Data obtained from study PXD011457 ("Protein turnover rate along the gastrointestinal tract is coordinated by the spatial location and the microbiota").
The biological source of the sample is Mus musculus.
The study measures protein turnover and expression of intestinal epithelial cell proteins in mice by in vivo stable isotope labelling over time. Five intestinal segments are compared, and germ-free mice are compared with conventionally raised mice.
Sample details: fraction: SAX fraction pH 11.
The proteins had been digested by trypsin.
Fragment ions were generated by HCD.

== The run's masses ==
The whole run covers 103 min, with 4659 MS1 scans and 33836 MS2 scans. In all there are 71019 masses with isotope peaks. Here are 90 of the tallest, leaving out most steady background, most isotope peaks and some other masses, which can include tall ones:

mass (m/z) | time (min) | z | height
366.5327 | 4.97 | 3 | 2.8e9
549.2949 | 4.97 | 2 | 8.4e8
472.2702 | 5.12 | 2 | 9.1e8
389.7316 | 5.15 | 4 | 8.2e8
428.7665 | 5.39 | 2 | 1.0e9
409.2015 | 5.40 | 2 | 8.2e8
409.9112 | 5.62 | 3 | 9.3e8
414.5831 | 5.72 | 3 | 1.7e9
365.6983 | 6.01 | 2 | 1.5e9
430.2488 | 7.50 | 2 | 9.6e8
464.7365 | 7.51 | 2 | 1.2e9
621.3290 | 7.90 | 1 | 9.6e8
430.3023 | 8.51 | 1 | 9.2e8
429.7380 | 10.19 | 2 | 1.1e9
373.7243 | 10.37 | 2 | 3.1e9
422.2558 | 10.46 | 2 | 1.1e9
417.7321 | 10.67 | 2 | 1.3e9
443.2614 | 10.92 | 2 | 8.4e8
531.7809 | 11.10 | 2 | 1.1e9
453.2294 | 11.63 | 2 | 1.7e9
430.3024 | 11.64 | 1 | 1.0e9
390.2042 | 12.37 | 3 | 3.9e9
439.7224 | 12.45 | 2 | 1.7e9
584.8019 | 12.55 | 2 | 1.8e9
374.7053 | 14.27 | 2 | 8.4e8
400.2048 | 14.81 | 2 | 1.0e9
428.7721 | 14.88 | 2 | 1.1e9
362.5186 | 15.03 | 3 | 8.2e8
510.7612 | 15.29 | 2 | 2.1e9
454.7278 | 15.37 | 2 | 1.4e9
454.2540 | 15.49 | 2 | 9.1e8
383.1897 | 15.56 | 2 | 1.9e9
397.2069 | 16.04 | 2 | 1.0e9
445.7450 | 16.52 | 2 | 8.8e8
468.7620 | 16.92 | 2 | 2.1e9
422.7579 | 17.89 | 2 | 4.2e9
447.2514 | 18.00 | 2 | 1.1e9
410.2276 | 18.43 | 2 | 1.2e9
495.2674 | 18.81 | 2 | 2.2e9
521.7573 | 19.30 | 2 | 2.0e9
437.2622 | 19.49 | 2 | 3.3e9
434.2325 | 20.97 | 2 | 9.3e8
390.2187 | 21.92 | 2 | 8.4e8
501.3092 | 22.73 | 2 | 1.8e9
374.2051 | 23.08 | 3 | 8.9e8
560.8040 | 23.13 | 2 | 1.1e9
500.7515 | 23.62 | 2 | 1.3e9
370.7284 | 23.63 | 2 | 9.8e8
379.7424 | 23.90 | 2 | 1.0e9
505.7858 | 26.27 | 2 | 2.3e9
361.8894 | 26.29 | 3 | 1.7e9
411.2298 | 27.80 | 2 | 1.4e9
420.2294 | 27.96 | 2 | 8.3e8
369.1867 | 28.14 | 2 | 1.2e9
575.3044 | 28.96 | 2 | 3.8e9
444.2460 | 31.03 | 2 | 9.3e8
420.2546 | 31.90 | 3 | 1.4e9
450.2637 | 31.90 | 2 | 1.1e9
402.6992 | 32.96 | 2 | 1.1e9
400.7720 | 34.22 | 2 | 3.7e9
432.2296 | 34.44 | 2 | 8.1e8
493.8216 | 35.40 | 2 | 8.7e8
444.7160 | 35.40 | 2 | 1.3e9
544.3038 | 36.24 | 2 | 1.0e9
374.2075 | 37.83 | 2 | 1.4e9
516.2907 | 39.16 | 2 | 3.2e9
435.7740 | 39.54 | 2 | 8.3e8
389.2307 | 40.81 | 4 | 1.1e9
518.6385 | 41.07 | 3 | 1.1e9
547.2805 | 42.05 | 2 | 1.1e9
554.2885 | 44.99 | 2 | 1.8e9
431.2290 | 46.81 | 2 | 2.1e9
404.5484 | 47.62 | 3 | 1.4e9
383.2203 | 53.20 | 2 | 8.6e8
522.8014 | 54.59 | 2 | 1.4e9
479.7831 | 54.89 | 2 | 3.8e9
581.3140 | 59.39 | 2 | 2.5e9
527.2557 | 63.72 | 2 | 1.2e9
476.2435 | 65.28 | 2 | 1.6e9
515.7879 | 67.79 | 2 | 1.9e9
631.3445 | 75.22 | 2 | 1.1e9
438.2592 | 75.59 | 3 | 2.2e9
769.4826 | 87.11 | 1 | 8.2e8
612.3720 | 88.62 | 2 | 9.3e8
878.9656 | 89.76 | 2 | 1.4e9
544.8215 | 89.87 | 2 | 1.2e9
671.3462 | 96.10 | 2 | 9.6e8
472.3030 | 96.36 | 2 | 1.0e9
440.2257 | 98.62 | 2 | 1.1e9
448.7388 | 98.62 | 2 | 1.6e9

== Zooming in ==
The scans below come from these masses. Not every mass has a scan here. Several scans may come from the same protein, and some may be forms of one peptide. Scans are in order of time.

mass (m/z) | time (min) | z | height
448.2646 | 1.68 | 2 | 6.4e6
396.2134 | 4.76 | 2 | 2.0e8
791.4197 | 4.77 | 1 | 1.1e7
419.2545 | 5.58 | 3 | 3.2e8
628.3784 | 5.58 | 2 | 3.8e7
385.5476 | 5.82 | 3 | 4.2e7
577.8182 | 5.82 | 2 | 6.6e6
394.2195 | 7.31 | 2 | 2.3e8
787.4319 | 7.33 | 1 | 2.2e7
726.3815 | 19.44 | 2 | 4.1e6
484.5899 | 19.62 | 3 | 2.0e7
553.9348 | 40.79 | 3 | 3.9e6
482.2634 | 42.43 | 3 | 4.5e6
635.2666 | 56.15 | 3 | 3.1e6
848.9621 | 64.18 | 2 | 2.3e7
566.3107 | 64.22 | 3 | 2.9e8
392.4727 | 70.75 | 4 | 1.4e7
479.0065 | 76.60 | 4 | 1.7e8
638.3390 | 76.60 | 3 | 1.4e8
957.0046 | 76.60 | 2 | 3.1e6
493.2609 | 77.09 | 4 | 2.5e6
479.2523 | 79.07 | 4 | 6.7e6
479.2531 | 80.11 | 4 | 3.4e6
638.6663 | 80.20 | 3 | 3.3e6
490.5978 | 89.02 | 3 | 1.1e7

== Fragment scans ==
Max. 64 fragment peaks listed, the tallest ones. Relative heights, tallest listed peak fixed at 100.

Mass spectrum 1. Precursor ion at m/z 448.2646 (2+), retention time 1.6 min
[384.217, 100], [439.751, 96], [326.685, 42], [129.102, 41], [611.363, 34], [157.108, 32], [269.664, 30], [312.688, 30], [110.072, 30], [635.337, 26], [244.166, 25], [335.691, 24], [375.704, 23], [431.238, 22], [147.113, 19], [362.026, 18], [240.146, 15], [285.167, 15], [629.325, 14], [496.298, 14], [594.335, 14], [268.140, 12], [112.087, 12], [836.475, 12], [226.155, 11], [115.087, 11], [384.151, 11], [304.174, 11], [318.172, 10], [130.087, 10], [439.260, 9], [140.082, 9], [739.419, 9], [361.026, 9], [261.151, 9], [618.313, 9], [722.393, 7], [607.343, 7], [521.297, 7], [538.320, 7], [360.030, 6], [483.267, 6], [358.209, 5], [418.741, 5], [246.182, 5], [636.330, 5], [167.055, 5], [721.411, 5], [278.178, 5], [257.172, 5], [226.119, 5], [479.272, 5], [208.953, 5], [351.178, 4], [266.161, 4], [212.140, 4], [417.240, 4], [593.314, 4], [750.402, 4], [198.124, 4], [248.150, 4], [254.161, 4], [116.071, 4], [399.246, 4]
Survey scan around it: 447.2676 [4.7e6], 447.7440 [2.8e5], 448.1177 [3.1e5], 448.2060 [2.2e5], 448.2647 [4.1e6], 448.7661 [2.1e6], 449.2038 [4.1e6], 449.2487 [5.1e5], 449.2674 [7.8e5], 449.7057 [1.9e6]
Assignments:
147.11	y1
244.17	y2
358.21	y3
611.36	y5
739.42	y6
285.17	b2
538.32	b4
269.66	b4^2
326.69	b5^2
129.10	y1-H2O
130.09	y1-NH3
226.16	y2-H2O
496.30	y4-H2O
594.34	y5-NH3
722.39	y6-NH3
268.14	b2-NH3
521.30	b4-NH3
261.15	b4-NH3^2
635.34	b5-NH3
318.17	b5-NH3^2
257.17	a2
439.26	precursor-H2O^2
439.75	precursor-NH3^2
198.12	internal-QP-CO
226.12	internal-QP
254.16	internal-PR
112.09	immonium R-NH3
Best hit: RQPRNPK
Probability correct: 0.99
Source protein: Sodium/potassium-transporting ATPase subunit alpha-1 (Atp1a1, Q8VDN2)

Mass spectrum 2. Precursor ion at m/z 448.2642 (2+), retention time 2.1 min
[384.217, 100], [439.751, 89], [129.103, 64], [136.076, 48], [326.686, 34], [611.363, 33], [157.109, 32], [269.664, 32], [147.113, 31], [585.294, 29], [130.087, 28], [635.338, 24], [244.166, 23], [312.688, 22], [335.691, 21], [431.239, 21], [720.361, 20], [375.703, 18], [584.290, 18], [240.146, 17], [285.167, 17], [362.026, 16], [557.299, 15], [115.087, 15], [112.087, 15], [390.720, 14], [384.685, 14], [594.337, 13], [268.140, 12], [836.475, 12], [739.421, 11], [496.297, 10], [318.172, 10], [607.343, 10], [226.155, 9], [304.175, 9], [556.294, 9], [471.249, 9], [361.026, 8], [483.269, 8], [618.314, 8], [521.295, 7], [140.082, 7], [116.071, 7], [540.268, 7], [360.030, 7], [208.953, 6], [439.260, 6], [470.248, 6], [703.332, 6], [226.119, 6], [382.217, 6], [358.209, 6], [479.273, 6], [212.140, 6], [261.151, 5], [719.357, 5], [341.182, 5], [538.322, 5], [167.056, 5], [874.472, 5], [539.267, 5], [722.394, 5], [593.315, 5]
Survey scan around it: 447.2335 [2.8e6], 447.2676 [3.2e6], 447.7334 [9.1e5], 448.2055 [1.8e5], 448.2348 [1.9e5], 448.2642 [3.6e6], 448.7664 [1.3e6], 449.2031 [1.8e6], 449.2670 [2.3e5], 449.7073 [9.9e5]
Same precursor as scan 1. Recurring here: that scan's b4, b4^2, b5^2, y1, y2, y3, y5 and y6.
Assignments:
147.11	y1
244.17	y2
358.21	y3
611.36	y5
739.42	y6
285.17	b2
382.22	b3
538.32	b4
269.66	b4^2
326.69	b5^2
129.10	y1-H2O
130.09	y1-NH3
226.16	y2-H2O
341.18	y3-NH3
496.30	y4-H2O
594.34	y5-NH3
722.39	y6-NH3
268.14	b2-NH3
521.30	b4-NH3
261.15	b4-NH3^2
635.34	b5-NH3
318.17	b5-NH3^2
439.26	precursor-H2O^2
439.75	precursor-NH3^2
112.09	immonium R-NH3
Best hit: RQPRNPK
Probability correct: 0.99
Source protein: Sodium/potassium-transporting ATPase subunit alpha-1 (Atp1a1, Q8VDN2)

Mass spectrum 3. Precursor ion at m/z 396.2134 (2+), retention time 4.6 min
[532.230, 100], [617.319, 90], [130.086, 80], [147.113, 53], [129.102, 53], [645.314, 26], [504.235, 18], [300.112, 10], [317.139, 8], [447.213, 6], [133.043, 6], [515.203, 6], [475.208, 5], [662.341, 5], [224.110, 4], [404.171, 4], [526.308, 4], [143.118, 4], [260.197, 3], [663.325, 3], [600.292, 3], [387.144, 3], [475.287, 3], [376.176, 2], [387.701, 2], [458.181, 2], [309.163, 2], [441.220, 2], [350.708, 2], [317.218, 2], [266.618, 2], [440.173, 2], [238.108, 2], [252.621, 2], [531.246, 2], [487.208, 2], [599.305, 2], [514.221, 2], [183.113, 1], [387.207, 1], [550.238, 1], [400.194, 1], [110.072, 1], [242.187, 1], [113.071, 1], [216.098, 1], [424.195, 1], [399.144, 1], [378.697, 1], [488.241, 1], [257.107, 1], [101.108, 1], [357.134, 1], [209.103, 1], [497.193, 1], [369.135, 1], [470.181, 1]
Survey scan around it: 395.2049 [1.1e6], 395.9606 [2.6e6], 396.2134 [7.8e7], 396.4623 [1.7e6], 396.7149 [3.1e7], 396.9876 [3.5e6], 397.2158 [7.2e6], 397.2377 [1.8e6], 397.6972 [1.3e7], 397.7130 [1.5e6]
Assignments:
147.11	y1
260.20	y2
317.22	y3
475.29	y5
317.14	b2
404.17	b3
475.21	b4
238.11	b4^2
532.23	b5
266.62	b5^2
645.31	b6
129.10	y1-H2O
130.09	y1-NH3
242.19	y2-H2O
300.11	b2-NH3
387.14	b3-NH3
458.18	b4-NH3
514.22	b5-H2O
515.20	b5-NH3
133.04	a1
376.18	a3
447.21	a4
504.24	a5
617.32	a6
387.21	precursor-H2O^2
387.70	precursor-NH3^2
216.10	internal-SAG
101.11	immonium K
Best hit: C(cam)RSAGIK
Probability correct: 0.98
Source protein: Sodium/potassium-transporting ATPase subunit alpha-1 (Atp1a1, Q8VDN2) (or a close relative)

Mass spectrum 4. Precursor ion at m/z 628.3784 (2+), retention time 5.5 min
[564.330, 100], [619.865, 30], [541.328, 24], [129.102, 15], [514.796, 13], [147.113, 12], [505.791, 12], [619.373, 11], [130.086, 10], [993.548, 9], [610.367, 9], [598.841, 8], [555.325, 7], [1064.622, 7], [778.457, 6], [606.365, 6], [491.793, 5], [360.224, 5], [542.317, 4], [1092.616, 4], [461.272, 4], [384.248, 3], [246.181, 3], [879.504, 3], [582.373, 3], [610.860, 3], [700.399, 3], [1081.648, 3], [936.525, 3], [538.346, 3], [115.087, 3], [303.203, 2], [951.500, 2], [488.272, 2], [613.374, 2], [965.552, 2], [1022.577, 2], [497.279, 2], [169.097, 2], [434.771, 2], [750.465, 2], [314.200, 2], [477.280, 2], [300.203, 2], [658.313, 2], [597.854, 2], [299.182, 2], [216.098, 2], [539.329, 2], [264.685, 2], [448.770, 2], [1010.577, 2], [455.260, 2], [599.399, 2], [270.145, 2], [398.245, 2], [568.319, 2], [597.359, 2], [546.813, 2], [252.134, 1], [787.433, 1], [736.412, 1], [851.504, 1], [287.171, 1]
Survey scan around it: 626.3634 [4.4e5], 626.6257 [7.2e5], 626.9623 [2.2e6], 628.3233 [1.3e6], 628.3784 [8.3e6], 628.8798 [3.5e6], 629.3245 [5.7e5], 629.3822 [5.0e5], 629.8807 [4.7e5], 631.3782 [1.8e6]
Assignments:
147.11	y1
246.18	y2
303.20	y3
360.22	y4
461.27	y5
700.40	y8
787.43	y9
299.18	b3
314.20	b6^2
398.25	b8^2
448.77	b9^2
477.28	b10^2
1010.58	b11
505.79	b11^2
555.33	b12^2
129.10	y1-H2O
130.09	y1-NH3
538.35	b5-H2O
539.33	b5-NH3
610.37	b6-NH3
778.46	b8-NH3
879.50	b9-NH3
936.53	b10-NH3
993.55	b11-NH3
497.28	b11-NH3^2
1092.62	b12-NH3
546.81	b12-NH3^2
115.09	a2
619.37	precursor-H2O^2
619.87	precursor-NH3^2
216.10	internal-TGG
252.13	internal-PAT-H2O
270.15	internal-PAT
Best hit: AARK(me3)SAPATGGVK
Probability correct: 0.90
Source protein: Histone H3.1 (H3c1, P68433) (or a close relative)

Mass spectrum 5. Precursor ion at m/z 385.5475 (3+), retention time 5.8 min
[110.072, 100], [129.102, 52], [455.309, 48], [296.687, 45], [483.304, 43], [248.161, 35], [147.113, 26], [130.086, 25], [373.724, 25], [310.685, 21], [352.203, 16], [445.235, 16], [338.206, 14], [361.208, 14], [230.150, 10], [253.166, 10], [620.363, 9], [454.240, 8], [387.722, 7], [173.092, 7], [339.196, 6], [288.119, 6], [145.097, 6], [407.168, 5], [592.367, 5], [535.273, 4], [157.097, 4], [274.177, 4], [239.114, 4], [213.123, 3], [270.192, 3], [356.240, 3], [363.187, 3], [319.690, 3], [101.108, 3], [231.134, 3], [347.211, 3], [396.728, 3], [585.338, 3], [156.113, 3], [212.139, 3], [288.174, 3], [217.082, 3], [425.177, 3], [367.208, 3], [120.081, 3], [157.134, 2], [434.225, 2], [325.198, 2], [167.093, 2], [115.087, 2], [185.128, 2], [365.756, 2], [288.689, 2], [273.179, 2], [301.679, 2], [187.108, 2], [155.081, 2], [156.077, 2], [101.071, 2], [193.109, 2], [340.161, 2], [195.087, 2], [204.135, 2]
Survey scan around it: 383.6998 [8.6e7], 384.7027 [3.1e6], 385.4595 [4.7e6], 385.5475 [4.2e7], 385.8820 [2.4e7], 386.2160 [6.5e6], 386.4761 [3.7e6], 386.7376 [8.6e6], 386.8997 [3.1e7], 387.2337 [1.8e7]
Assignments:
147.11	y1
248.16	y2
363.19	y3
434.23	y4
535.27	y5
270.19	b2
483.30	b5
620.36	b6
310.69	b6^2
361.21	b7^2
396.73	b8^2
454.24	b9^2
129.10	y1-H2O
130.09	y1-NH3
230.15	y2-H2O
231.13	y2-NH3
173.09	y3-H2O^2
253.17	b2-NH3
367.21	b4-NH3
301.68	b6-H2O^2
352.20	b7-H2O^2
387.72	b8-H2O^2
445.24	b9-H2O^2
455.31	a5
592.37	a6
157.10	internal-GV
217.08	internal-DT
239.11	internal-HT
288.12	internal-TAD
425.18	internal-HTAD
101.11	immonium K
110.07	immonium H
Best hit: IRGGVHTADTK
Probability correct: 0.99
Source protein: RNA 3'-terminal phosphate cyclase (RtcA, Q9D7H3)

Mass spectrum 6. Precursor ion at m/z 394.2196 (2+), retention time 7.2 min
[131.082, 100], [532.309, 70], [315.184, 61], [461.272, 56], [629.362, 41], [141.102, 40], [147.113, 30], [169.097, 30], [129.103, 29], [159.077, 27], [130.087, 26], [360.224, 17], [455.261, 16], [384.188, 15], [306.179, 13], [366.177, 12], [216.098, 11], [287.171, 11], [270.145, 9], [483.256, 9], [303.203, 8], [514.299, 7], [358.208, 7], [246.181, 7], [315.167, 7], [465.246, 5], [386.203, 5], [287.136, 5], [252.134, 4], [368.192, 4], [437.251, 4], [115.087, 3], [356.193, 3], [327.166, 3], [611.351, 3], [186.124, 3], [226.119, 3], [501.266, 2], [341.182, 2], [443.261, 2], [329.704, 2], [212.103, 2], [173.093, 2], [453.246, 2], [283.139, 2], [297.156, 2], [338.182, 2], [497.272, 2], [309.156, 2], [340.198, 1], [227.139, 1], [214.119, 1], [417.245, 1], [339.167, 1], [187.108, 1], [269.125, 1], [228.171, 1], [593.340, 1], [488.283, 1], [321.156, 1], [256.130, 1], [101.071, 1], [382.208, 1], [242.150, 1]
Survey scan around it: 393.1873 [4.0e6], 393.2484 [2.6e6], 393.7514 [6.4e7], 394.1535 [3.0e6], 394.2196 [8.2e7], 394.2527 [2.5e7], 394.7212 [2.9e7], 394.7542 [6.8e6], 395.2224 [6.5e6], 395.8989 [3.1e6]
Compared with scan 4, the neutral mass is about 468.32 Da lighter. Shared peaks include that scan's y1, y2, y3, y4 and y5.
Assignments:
147.11	y1
246.18	y2
303.20	y3
360.22	y4
461.27	y5
532.31	y6
629.36	y7
315.18	y7^2
159.08	b2
256.13	b3
327.17	b4
129.10	y1-H2O
130.09	y1-NH3
228.17	y2-H2O
443.26	y5-H2O
514.30	y6-H2O
611.35	y7-H2O
306.18	y7-H2O^2
309.16	b4-H2O
131.08	a2
141.10	internal-AP-CO
169.10	internal-AP
173.09	internal-AT
214.12	internal-GGV
216.10	internal-TGG
252.13	internal-PAT-H2O
270.15	internal-PAT
287.14	internal-ATGG
315.17	internal-TGGV
341.18	internal-APAT
384.19	internal-PATGG
483.26	internal-PATGGV
Best hit: SAPATGGVK
Probability correct: 0.99
Source protein: Histone H3.1 (H3c1, P68433) (or a close relative)

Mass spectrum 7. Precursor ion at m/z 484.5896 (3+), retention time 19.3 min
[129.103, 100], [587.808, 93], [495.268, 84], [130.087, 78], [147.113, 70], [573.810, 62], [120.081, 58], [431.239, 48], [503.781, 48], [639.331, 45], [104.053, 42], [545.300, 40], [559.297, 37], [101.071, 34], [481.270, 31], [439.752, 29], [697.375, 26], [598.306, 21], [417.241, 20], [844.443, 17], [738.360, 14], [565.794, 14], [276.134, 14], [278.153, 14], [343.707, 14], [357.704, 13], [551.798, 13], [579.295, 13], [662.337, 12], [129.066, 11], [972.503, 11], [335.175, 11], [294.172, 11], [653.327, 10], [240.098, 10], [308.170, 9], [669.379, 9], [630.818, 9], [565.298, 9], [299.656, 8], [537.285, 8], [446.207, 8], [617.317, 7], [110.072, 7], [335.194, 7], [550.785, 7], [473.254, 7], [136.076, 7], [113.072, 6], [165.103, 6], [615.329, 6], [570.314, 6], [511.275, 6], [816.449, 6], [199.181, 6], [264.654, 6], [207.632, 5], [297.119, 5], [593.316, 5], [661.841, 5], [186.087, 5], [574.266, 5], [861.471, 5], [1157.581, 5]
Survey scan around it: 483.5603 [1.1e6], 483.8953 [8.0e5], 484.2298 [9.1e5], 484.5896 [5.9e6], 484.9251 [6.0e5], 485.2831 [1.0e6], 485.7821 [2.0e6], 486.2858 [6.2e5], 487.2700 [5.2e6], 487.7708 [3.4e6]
Assignments:
147.11	y1
278.15	y2
335.18	y3
738.36	y6
207.63	b3^2
264.65	b4^2
615.33	b5
308.17	b5^2
357.70	b6^2
861.47	b7
431.24	b7^2
495.27	b8^2
559.30	b9^2
587.81	b10^2
653.33	b11^2
129.10	y1-H2O
130.09	y1-NH3
446.21	y4-NH3
574.27	y5-NH3
511.28	b4-NH3
598.31	b5-NH3
299.66	b5-NH3^2
697.38	b6-NH3
844.44	b7-NH3
972.50	b8-NH3
550.79	b9-NH3^2
1157.58	b10-NH3
579.30	b10-NH3^2
186.09	internal-QG
276.13	internal-FQ
101.07	immonium Q
104.05	immonium M
120.08	immonium F
Best hit: TRRNSVFQQGMK
Probability correct: 0.99
Source protein: Sodium/potassium-transporting ATPase subunit alpha-1 (Atp1a1, Q8VDN2) (or a close relative)

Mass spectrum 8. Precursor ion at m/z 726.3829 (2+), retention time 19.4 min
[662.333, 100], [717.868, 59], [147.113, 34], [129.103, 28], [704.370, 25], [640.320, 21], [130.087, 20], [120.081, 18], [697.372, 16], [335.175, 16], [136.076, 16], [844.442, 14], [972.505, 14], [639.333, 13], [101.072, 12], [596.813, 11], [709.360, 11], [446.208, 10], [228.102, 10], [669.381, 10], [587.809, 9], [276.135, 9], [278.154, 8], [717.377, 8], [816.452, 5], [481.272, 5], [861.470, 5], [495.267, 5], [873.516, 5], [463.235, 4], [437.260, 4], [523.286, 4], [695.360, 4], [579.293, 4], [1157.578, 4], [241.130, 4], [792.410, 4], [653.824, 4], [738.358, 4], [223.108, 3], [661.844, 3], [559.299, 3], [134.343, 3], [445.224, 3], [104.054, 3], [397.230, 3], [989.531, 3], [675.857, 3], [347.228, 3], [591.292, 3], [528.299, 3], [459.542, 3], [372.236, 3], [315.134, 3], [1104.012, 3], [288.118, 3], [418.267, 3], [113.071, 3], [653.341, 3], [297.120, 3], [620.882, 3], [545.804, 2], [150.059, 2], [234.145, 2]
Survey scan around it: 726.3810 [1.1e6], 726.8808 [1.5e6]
The same neutral mass as scan 7, at another charge and at about the same time. The peaks in common include scan 7's b7, b8^2, b9^2, b10^2, y1, y2, y3 and y6.
Assignments:
147.11	y1
278.15	y2
335.18	y3
463.24	y4
591.29	y5
738.36	y6
675.86	y11^2
528.30	b4
861.47	b7
989.53	b8
495.27	b8^2
559.30	b9^2
587.81	b10^2
129.10	y1-H2O
130.09	y1-NH3
445.22	y4-H2O
446.21	y4-NH3
241.13	b2-NH3
397.23	b3-NH3
697.37	b6-NH3
844.44	b7-NH3
972.51	b8-NH3
1157.58	b10-NH3
579.29	b10-NH3^2
717.38	precursor-H2O^2
717.87	precursor-NH3^2
276.14	internal-FQ
101.07	immonium Q
104.05	immonium M
120.08	immonium F
Best hit: TRRNSVFQQGMK
Probability correct: 0.99
Source protein: Sodium/potassium-transporting ATPase subunit alpha-1 (Atp1a1, Q8VDN2) (or a close relative)

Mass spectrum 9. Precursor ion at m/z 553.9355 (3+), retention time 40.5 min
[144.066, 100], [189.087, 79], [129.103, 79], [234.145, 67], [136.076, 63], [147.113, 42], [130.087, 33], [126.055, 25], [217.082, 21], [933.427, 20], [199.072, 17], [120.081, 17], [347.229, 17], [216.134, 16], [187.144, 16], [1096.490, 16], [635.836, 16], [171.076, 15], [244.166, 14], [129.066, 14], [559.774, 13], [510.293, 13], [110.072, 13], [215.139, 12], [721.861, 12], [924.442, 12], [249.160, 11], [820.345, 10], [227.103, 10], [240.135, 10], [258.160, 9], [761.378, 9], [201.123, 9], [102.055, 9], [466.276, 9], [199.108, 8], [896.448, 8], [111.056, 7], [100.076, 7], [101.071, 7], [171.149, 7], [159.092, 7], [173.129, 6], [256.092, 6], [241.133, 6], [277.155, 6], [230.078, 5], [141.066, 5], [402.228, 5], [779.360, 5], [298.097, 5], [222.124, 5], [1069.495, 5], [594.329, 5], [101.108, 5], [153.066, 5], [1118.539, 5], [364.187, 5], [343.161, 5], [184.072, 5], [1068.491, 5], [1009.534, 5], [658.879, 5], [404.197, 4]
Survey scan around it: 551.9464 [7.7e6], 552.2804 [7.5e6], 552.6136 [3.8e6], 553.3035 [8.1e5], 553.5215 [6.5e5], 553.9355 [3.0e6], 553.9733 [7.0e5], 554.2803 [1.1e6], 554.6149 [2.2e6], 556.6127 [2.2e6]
Assignments: no ion series assigned
Best hit: unassigned

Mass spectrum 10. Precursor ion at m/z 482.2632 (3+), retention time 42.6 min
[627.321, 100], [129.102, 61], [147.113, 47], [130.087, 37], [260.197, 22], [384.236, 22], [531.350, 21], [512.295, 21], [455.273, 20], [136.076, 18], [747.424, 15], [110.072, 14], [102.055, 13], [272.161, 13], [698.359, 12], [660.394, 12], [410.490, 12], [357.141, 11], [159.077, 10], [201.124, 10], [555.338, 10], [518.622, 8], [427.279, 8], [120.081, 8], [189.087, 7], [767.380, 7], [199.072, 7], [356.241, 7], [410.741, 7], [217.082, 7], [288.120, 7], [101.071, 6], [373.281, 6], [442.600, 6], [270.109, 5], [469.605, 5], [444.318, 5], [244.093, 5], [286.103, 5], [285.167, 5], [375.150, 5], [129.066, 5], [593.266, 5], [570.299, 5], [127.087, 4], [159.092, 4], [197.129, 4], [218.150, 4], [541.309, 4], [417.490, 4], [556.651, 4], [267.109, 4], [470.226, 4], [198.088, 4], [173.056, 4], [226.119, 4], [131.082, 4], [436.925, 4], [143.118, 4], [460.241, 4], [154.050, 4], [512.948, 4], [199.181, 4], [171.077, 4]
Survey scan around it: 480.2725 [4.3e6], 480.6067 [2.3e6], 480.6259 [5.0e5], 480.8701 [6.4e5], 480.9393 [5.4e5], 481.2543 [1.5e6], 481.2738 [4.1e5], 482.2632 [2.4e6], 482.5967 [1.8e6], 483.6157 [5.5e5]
Assignments:
147.11	y1
260.20	y2
373.28	y3
444.32	y4
531.35	y5
660.39	y6
747.42	y7
285.17	b2
384.24	b3
455.27	b4
512.30	b5
627.32	b6
698.36	b7
129.10	y1-H2O
130.09	y1-NH3
767.38	b8-H2O
356.24	a3
427.28	a4
101.07	internal-AG-CO
129.07	internal-AG
131.08	internal-AS-CO
159.08	internal-AS
173.06	internal-GD
189.09	internal-SE-CO
199.07	internal-SE-H2O
217.08	internal-SE
244.09	internal-AGD
270.11	internal-ASE-H2O
272.16	internal-SAL
288.12	internal-ASE
375.15	internal-ASES
102.06	immonium E
Best hit: (cam)-RAVAGDASESALLK
Probability correct: 0.70
Alternatives: other - 0.30
Source protein: Sodium/potassium-transporting ATPase subunit alpha-1 (Atp1a1, Q8VDN2), if the peptide is right

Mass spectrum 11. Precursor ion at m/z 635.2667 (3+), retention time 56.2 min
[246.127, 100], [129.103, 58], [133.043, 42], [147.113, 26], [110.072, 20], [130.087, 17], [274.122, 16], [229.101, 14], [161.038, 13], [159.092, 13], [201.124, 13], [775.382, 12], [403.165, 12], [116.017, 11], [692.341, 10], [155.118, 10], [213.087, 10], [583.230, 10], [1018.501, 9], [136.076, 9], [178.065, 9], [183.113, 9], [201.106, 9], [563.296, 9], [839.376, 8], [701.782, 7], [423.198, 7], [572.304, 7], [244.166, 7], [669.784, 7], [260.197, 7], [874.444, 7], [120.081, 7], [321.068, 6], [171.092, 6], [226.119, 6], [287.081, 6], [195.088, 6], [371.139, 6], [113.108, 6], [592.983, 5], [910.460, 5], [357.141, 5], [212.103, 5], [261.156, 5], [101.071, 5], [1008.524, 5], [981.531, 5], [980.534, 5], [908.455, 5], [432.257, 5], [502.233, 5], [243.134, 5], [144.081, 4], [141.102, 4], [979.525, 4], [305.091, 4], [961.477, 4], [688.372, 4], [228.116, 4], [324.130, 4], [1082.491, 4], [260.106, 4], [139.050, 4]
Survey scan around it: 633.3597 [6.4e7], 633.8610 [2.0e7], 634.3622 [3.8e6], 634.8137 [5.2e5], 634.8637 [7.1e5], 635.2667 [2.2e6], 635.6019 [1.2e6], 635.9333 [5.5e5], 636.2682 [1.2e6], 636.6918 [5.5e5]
Assignments:
147.11	y1
432.26	y3
563.30	y4
692.34	y5
839.38	y6
1082.49	y9
701.78	y11^2
274.12	b2
403.17	b3
502.23	b4
129.10	y1-H2O
130.09	y1-NH3
775.38	y6-CH4SO
874.44	y7-CH4SO
961.48	y8-CH4SO
1018.50	y9-CH4SO
669.78	y11-CH4SO^2
133.04	a1
246.13	a2
287.08	internal-C(cam)GS-H2O
305.09	internal-C(cam)GS
Best hit: C(cam)IEVC(cam)C(cam)GSVM(ox)EMREK
Probability correct: 0.99
Source protein: Sodium/potassium-transporting ATPase subunit alpha-1 (Atp1a1, Q8VDN2)

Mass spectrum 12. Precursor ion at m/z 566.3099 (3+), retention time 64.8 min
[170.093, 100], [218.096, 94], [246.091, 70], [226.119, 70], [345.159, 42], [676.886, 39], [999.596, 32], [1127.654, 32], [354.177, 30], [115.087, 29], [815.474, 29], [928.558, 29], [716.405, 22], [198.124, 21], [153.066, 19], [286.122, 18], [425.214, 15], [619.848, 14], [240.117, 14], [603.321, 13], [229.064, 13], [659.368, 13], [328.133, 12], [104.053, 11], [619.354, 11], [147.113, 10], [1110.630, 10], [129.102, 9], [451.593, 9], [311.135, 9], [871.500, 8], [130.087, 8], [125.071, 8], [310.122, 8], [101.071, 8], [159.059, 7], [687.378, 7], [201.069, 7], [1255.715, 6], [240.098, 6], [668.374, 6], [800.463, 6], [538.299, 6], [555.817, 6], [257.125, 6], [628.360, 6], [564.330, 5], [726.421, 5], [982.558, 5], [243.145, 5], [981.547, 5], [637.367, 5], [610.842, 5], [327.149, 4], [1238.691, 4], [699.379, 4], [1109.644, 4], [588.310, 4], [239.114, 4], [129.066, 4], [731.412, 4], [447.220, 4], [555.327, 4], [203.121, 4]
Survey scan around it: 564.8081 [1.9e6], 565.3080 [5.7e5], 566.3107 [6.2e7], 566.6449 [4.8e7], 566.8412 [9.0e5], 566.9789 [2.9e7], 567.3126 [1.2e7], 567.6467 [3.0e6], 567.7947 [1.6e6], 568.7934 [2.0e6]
Assignments:
147.11	y1
447.22	y4
603.32	y5
716.41	y6
815.47	y7
928.56	y8
999.60	y9
1127.65	y10
564.33	y10^2
1255.72	y11
628.36	y11^2
676.89	y12^2
451.59	y12^3
726.42	y13^2
246.09	b2
345.16	b3
129.10	y1-H2O
130.09	y1-NH3
699.38	y6-NH3
1109.64	y10-H2O
1110.63	y10-NH3
555.33	y10-H2O^2
555.82	y10-NH3^2
1238.69	y11-NH3
619.35	y11-H2O^2
619.85	y11-NH3^2
668.37	y12-NH3^2
229.06	b2-NH3
327.15	b3-H2O
328.13	b3-NH3
218.10	a2
198.12	internal-PQ-CO
226.12	internal-PQ
257.13	internal-QQ
354.18	internal-PQQ
425.21	internal-PQQA
538.30	internal-PQQAL
637.37	internal-PQQALV
101.07	immonium Q
104.05	immonium M
Best hit: NMVPQQALVIRNGEK
Probability correct: 0.99
Source protein: Sodium/potassium-transporting ATPase subunit alpha-1 (Atp1a1, Q8VDN2)

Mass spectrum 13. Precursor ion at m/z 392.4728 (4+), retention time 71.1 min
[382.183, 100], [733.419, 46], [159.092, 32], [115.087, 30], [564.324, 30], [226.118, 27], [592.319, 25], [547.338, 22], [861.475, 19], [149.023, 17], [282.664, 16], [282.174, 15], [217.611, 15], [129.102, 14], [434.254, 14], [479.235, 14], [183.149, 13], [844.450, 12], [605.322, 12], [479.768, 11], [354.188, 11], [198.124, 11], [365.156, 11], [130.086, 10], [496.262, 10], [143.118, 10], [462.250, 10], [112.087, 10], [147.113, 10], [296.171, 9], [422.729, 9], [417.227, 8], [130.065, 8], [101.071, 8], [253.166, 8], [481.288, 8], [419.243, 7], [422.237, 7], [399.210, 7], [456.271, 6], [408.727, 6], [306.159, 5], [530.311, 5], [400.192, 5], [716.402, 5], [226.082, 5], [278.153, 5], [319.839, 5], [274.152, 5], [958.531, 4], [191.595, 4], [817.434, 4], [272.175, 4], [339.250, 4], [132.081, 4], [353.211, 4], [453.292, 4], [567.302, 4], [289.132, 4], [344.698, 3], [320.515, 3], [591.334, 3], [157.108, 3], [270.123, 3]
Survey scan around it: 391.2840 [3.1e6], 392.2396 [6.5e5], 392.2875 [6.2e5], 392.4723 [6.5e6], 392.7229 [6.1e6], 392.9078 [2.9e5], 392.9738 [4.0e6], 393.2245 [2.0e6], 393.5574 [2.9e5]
Assignments:
147.11	y1
278.15	y2
434.25	y3
547.34	y4
733.42	y5
861.48	y6
958.53	y7
479.77	y7^2
399.21	b3
496.26	b4
129.10	y1-H2O
130.09	y1-NH3
417.23	y3-NH3
530.31	y4-NH3
844.45	y6-NH3
422.73	y6-NH3^2
226.08	b2-NH3
382.18	b3-NH3
191.60	b3-NH3^2
479.24	b4-NH3
591.33	b5-H2O
592.32	b5-NH3
296.17	b5-H2O^2
344.70	b6-H2O^2
817.43	b7-NH3
408.73	b7-H2O^2
101.07	a1
198.12	internal-PQ-CO
226.12	internal-PQ
456.27	internal-WIR
481.29	internal-NRPI
112.09	immonium R-NH3
159.09	immonium W
Best hit: QNRPIPQWIRMK
Probability correct: 0.99
Source protein: Large ribosomal subunit protein eL39 (Rpl39, P62892)

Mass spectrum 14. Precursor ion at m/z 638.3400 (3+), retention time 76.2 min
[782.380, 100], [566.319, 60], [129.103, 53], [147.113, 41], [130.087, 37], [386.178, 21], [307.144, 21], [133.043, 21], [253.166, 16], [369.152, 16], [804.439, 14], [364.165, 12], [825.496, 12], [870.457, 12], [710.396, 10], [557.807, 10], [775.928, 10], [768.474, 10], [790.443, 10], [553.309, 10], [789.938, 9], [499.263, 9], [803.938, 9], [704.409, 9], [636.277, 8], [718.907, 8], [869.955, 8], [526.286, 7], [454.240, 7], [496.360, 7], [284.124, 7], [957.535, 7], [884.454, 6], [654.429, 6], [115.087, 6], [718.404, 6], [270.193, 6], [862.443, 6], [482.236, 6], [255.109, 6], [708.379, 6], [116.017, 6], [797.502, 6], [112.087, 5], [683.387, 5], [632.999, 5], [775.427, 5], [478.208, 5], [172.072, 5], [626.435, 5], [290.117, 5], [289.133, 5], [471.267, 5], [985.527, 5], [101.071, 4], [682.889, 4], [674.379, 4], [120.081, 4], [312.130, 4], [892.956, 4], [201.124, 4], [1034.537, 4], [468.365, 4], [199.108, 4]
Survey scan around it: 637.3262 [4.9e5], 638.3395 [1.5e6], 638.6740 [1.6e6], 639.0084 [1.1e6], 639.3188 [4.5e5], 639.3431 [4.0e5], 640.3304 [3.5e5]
Assignments:
147.11	y1
307.14	y2
364.17	y3
478.21	y4
636.28	y6
862.44	y8
566.32	y10^2
386.18	b4
499.26	b5
782.38	b8
526.29	b10^2
682.89	b13^2
718.40	b14^2
775.43	b15^2
803.94	b16^2
129.10	y1-H2O
130.09	y1-NH3
289.13	y2-H2O
290.12	y2-NH3
557.81	y10-NH3^2
369.15	b4-NH3
482.24	b5-NH3
1034.54	b10-NH3
674.38	b13-NH3^2
471.27	a5
172.07	internal-NG
201.12	internal-IS
270.19	internal-RI
284.12	internal-PAD
496.36	internal-LRII
553.31	internal-PADLR
112.09	immonium R-NH3
133.04	immonium C(cam)
683.39	b13^2 13C
718.91	b14^2 13C
804.44	b16^2 13C
Best hit: GGDRIPADLRIISANGC(cam)K
Probability correct: 0.99
Source protein: Sodium/potassium-transporting ATPase subunit alpha-1 (Atp1a1, Q8VDN2)

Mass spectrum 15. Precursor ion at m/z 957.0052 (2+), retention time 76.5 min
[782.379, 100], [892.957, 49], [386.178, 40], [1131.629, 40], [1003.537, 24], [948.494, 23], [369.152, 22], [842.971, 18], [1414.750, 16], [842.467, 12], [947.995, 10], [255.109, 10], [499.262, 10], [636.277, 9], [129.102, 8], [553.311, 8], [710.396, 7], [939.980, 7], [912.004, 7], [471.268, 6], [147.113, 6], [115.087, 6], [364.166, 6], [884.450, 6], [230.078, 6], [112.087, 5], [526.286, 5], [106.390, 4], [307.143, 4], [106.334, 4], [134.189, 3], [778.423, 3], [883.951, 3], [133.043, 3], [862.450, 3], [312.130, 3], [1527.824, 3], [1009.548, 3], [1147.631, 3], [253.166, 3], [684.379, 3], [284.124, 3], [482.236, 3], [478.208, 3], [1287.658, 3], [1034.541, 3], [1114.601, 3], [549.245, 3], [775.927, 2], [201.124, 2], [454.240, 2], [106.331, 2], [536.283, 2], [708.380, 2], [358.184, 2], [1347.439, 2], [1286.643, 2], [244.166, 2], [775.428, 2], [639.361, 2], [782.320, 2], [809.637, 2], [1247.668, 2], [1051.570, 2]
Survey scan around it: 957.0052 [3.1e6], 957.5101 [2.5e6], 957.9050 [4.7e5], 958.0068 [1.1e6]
The same neutral mass as scan 14, at another charge and at about the same time. The peaks in common include scan 14's b10^2, b15^2, y1, y2, y3, y4, y6 and y8.
Assignments:
147.11	y1
307.14	y2
364.17	y3
478.21	y4
549.25	y5
636.28	y6
862.45	y8
1131.63	y10
1414.75	y13
1527.82	y14
842.47	y15^2
230.08	b3
386.18	b4
499.26	b5
782.38	b8
1051.57	b10
526.29	b10^2
775.43	b15^2
883.95	b17^2
129.10	y1-H2O
1114.60	y10-NH3
369.15	b4-NH3
482.24	b5-NH3
1034.54	b10-NH3
1147.63	b11-NH3
358.18	a4
471.27	a5
948.00	precursor-H2O^2
948.49	precursor-NH3^2
201.12	internal-IS
284.12	internal-PAD
553.31	internal-PADLR
112.09	immonium R-NH3
133.04	immonium C(cam)
775.93	b15^2 13C
842.97	y15^2 13C
884.45	b17^2 13C
Best hit: GGDRIPADLRIISANGC(cam)K
Probability correct: 0.99
Source protein: Sodium/potassium-transporting ATPase subunit alpha-1 (Atp1a1, Q8VDN2)

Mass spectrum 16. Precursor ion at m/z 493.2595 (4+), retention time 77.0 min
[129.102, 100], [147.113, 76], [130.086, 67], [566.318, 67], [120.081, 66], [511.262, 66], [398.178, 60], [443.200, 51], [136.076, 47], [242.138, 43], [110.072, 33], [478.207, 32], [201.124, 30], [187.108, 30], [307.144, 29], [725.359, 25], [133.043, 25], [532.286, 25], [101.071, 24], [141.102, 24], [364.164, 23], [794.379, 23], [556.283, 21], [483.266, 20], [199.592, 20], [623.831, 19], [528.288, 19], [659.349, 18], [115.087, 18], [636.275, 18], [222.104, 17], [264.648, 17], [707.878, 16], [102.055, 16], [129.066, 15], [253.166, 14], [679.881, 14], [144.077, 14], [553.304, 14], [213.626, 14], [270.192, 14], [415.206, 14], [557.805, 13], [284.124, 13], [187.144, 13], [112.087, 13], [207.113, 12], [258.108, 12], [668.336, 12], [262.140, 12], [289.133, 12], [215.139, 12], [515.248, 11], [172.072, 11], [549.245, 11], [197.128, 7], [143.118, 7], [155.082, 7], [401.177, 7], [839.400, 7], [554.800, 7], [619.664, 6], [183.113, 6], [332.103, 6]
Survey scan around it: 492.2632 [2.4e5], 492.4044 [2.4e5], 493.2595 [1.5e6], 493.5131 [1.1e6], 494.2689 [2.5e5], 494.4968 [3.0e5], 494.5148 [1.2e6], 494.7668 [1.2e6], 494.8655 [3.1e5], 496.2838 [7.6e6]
Relative to scan 14, this peptide measures about 57.01 Da heavier. Recurring here: scan 14's y1, y2, y3, y4, y6 and y10^2. Shifted by that mass, divided by the ion's charge: scan 14's b4 to 443.20, b5 to 556.28, b8 to 839.40, b10^2 to 554.80.
Assignments:
147.11	y1
307.14	y2
364.16	y3
478.21	y4
549.25	y5
636.28	y6
566.32	y10^2
623.83	y11^2
659.35	y12^2
707.88	y13^2
172.07	b2
443.20	b4
222.10	b4^2
556.28	b5
839.40	b8
554.80	b10^2
129.10	y1-H2O
130.09	y1-NH3
289.13	y2-H2O
557.81	y10-NH3^2
144.08	a2
415.21	a4
528.29	a5
284.12	internal-PAD
332.10	internal-NGC(cam)
112.09	immonium R-NH3
133.04	immonium C(cam)
Best hit: (cam)-GGDRIPADLRIISANGC(cam)K
Probability correct: 0.70
Alternatives: other - 0.30
Source protein: Sodium/potassium-transporting ATPase subunit alpha-1 (Atp1a1, Q8VDN2), if the peptide is right

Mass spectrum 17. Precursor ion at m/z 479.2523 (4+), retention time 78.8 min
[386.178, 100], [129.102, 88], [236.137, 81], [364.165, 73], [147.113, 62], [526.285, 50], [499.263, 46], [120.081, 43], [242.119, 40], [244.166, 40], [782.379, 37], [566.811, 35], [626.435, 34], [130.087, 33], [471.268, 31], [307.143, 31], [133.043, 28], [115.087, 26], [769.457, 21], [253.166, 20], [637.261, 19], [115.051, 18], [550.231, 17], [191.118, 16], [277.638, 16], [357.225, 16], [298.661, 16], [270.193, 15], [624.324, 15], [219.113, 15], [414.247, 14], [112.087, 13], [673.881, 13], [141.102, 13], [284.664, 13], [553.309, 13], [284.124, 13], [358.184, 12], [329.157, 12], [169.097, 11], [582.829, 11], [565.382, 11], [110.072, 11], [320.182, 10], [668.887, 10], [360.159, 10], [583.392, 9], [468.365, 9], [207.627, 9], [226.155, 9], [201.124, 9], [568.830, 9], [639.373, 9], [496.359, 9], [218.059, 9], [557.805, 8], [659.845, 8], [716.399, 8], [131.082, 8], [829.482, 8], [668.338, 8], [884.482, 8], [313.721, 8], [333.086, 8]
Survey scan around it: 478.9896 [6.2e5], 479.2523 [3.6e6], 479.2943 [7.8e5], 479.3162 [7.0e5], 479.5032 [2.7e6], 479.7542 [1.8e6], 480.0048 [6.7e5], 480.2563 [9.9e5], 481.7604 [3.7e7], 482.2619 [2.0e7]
Against scan 14, this peptide measures about 0.98 Da heavier. The peaks in common include scan 14's b4, b5, b8, b10^2, y1, y2 and y3. Moved by the same mass, divided by the ion's charge: scan 14's y6 to 637.26, y10^2 to 566.81.
Assignments:
147.11	y1
307.14	y2
364.17	y3
550.23	y5
637.26	y6
566.81	y10^2
624.32	y11^2
659.85	y12^2
115.05	b2
386.18	b4
499.26	b5
298.66	b6^2
782.38	b8
526.29	b10^2
582.83	b11^2
639.37	b12^2
129.10	y1-H2O
130.09	y1-NH3
557.81	y10-H2O^2
673.88	b13-H2O^2
358.18	a4
471.27	a5
141.10	internal-PA-CO
169.10	internal-PA
201.12	internal-IS
218.06	internal-GC(cam)
270.19	internal-RI
284.12	internal-PAD
329.16	internal-GDR
333.09	internal-N(deam)GC(cam)
496.36	internal-LRII
553.31	internal-PADLR
112.09	immonium R-NH3
133.04	immonium C(cam)
Best hit: GGDRIPADLRIISAN(deam)GC(cam)K
Probability correct: 0.98
Source protein: Sodium/potassium-transporting ATPase subunit alpha-1 (Atp1a1, Q8VDN2)

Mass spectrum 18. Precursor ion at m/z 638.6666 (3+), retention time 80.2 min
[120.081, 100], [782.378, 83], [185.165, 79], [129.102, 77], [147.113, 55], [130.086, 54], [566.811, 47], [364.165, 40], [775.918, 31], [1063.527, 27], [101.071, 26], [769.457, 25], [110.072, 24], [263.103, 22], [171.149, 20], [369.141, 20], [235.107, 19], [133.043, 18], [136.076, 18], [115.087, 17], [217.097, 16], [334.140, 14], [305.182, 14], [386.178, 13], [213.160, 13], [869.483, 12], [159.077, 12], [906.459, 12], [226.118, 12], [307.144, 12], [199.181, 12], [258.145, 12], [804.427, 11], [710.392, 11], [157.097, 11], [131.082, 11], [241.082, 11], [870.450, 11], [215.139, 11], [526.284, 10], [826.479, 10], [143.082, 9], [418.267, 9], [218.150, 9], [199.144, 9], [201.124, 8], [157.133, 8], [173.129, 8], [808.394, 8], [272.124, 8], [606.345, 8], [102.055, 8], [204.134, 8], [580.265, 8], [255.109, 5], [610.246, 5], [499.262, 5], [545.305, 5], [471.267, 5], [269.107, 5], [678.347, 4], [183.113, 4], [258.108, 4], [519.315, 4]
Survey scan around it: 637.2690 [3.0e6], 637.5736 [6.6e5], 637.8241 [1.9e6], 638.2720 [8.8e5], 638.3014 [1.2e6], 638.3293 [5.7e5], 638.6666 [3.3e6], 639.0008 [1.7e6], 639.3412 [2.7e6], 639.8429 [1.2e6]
Same neutral mass as scan 17, at another charge. Shared peaks include scan 17's b4, b5, b8, b10^2, y1, y2, y3 and y10^2.
Assignments:
147.11	y1
307.14	y2
364.17	y3
566.81	y10^2
386.18	b4
499.26	b5
782.38	b8
526.28	b10^2
775.92	b15^2
804.43	b16^2
129.10	y1-H2O
130.09	y1-NH3
471.27	a5
133.04	immonium C(cam)
Best hit: GGDRIPADLRIISAN(deam)GC(cam)K
Probability correct: 0.85
Alternatives: other - 0.15
Source protein: Sodium/potassium-transporting ATPase subunit alpha-1 (Atp1a1, Q8VDN2)

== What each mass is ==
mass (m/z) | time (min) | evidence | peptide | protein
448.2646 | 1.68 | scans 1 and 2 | RQPRNPK | Atp1a1
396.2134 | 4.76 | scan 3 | C(cam)RSAGIK | Atp1a1 (or a close relative)
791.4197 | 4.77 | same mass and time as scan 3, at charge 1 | C(cam)RSAGIK | Atp1a1 (or a close relative)
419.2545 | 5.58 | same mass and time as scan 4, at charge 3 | AARK(me3)SAPATGGVK | H3c1 (or a close relative)
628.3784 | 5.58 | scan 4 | AARK(me3)SAPATGGVK | H3c1 (or a close relative)
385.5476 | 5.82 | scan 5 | IRGGVHTADTK | RtcA
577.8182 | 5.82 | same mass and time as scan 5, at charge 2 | IRGGVHTADTK | RtcA
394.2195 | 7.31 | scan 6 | SAPATGGVK | H3c1 (or a close relative)
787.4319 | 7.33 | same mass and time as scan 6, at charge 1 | SAPATGGVK | H3c1 (or a close relative)
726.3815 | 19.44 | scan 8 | TRRNSVFQQGMK | Atp1a1 (or a close relative)
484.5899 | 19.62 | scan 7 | TRRNSVFQQGMK | Atp1a1 (or a close relative)
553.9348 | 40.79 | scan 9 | unassigned | -
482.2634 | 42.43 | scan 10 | (cam)-RAVAGDASESALLK (uncertain) | Atp1a1, if the peptide is right
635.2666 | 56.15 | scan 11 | C(cam)IEVC(cam)C(cam)GSVM(ox)EMREK | Atp1a1
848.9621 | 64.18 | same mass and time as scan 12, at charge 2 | NMVPQQALVIRNGEK | Atp1a1
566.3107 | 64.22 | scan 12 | NMVPQQALVIRNGEK | Atp1a1
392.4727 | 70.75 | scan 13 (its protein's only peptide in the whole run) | QNRPIPQWIRMK | Rpl39 (rests on one peptide)
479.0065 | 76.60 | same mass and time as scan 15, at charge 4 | GGDRIPADLRIISANGC(cam)K | Atp1a1
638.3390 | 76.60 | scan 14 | GGDRIPADLRIISANGC(cam)K | Atp1a1
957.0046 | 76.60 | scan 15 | GGDRIPADLRIISANGC(cam)K | Atp1a1
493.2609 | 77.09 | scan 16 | (cam)-GGDRIPADLRIISANGC(cam)K (uncertain) | Atp1a1, if the peptide is right
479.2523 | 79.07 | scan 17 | GGDRIPADLRIISAN(deam)GC(cam)K | Atp1a1
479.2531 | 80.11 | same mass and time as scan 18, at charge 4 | GGDRIPADLRIISAN(deam)GC(cam)K | Atp1a1
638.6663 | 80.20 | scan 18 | GGDRIPADLRIISAN(deam)GC(cam)K | Atp1a1
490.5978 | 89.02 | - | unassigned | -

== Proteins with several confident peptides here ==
- Scans 1, 2, 3, 7, 8, 11, 12, 14, 15, 17 and 18: 6 peptides of Sodium/potassium-transporting ATPase subunit alpha-1 (Atp1a1, Q8VDN2). These scans cover residues 163-177, 195-212, 459-473, 606-612, 834-840 and 939-950 of its 1023 residues. 2 of the peptides could also come from a close relative. Scans 10 and 16 may belong here too.
- Scans 4 and 6: 2 peptides of Histone H3.1 (H3c1, P68433). These scans cover residues 25-37 of its 136 residues. Each could also come from a close relative.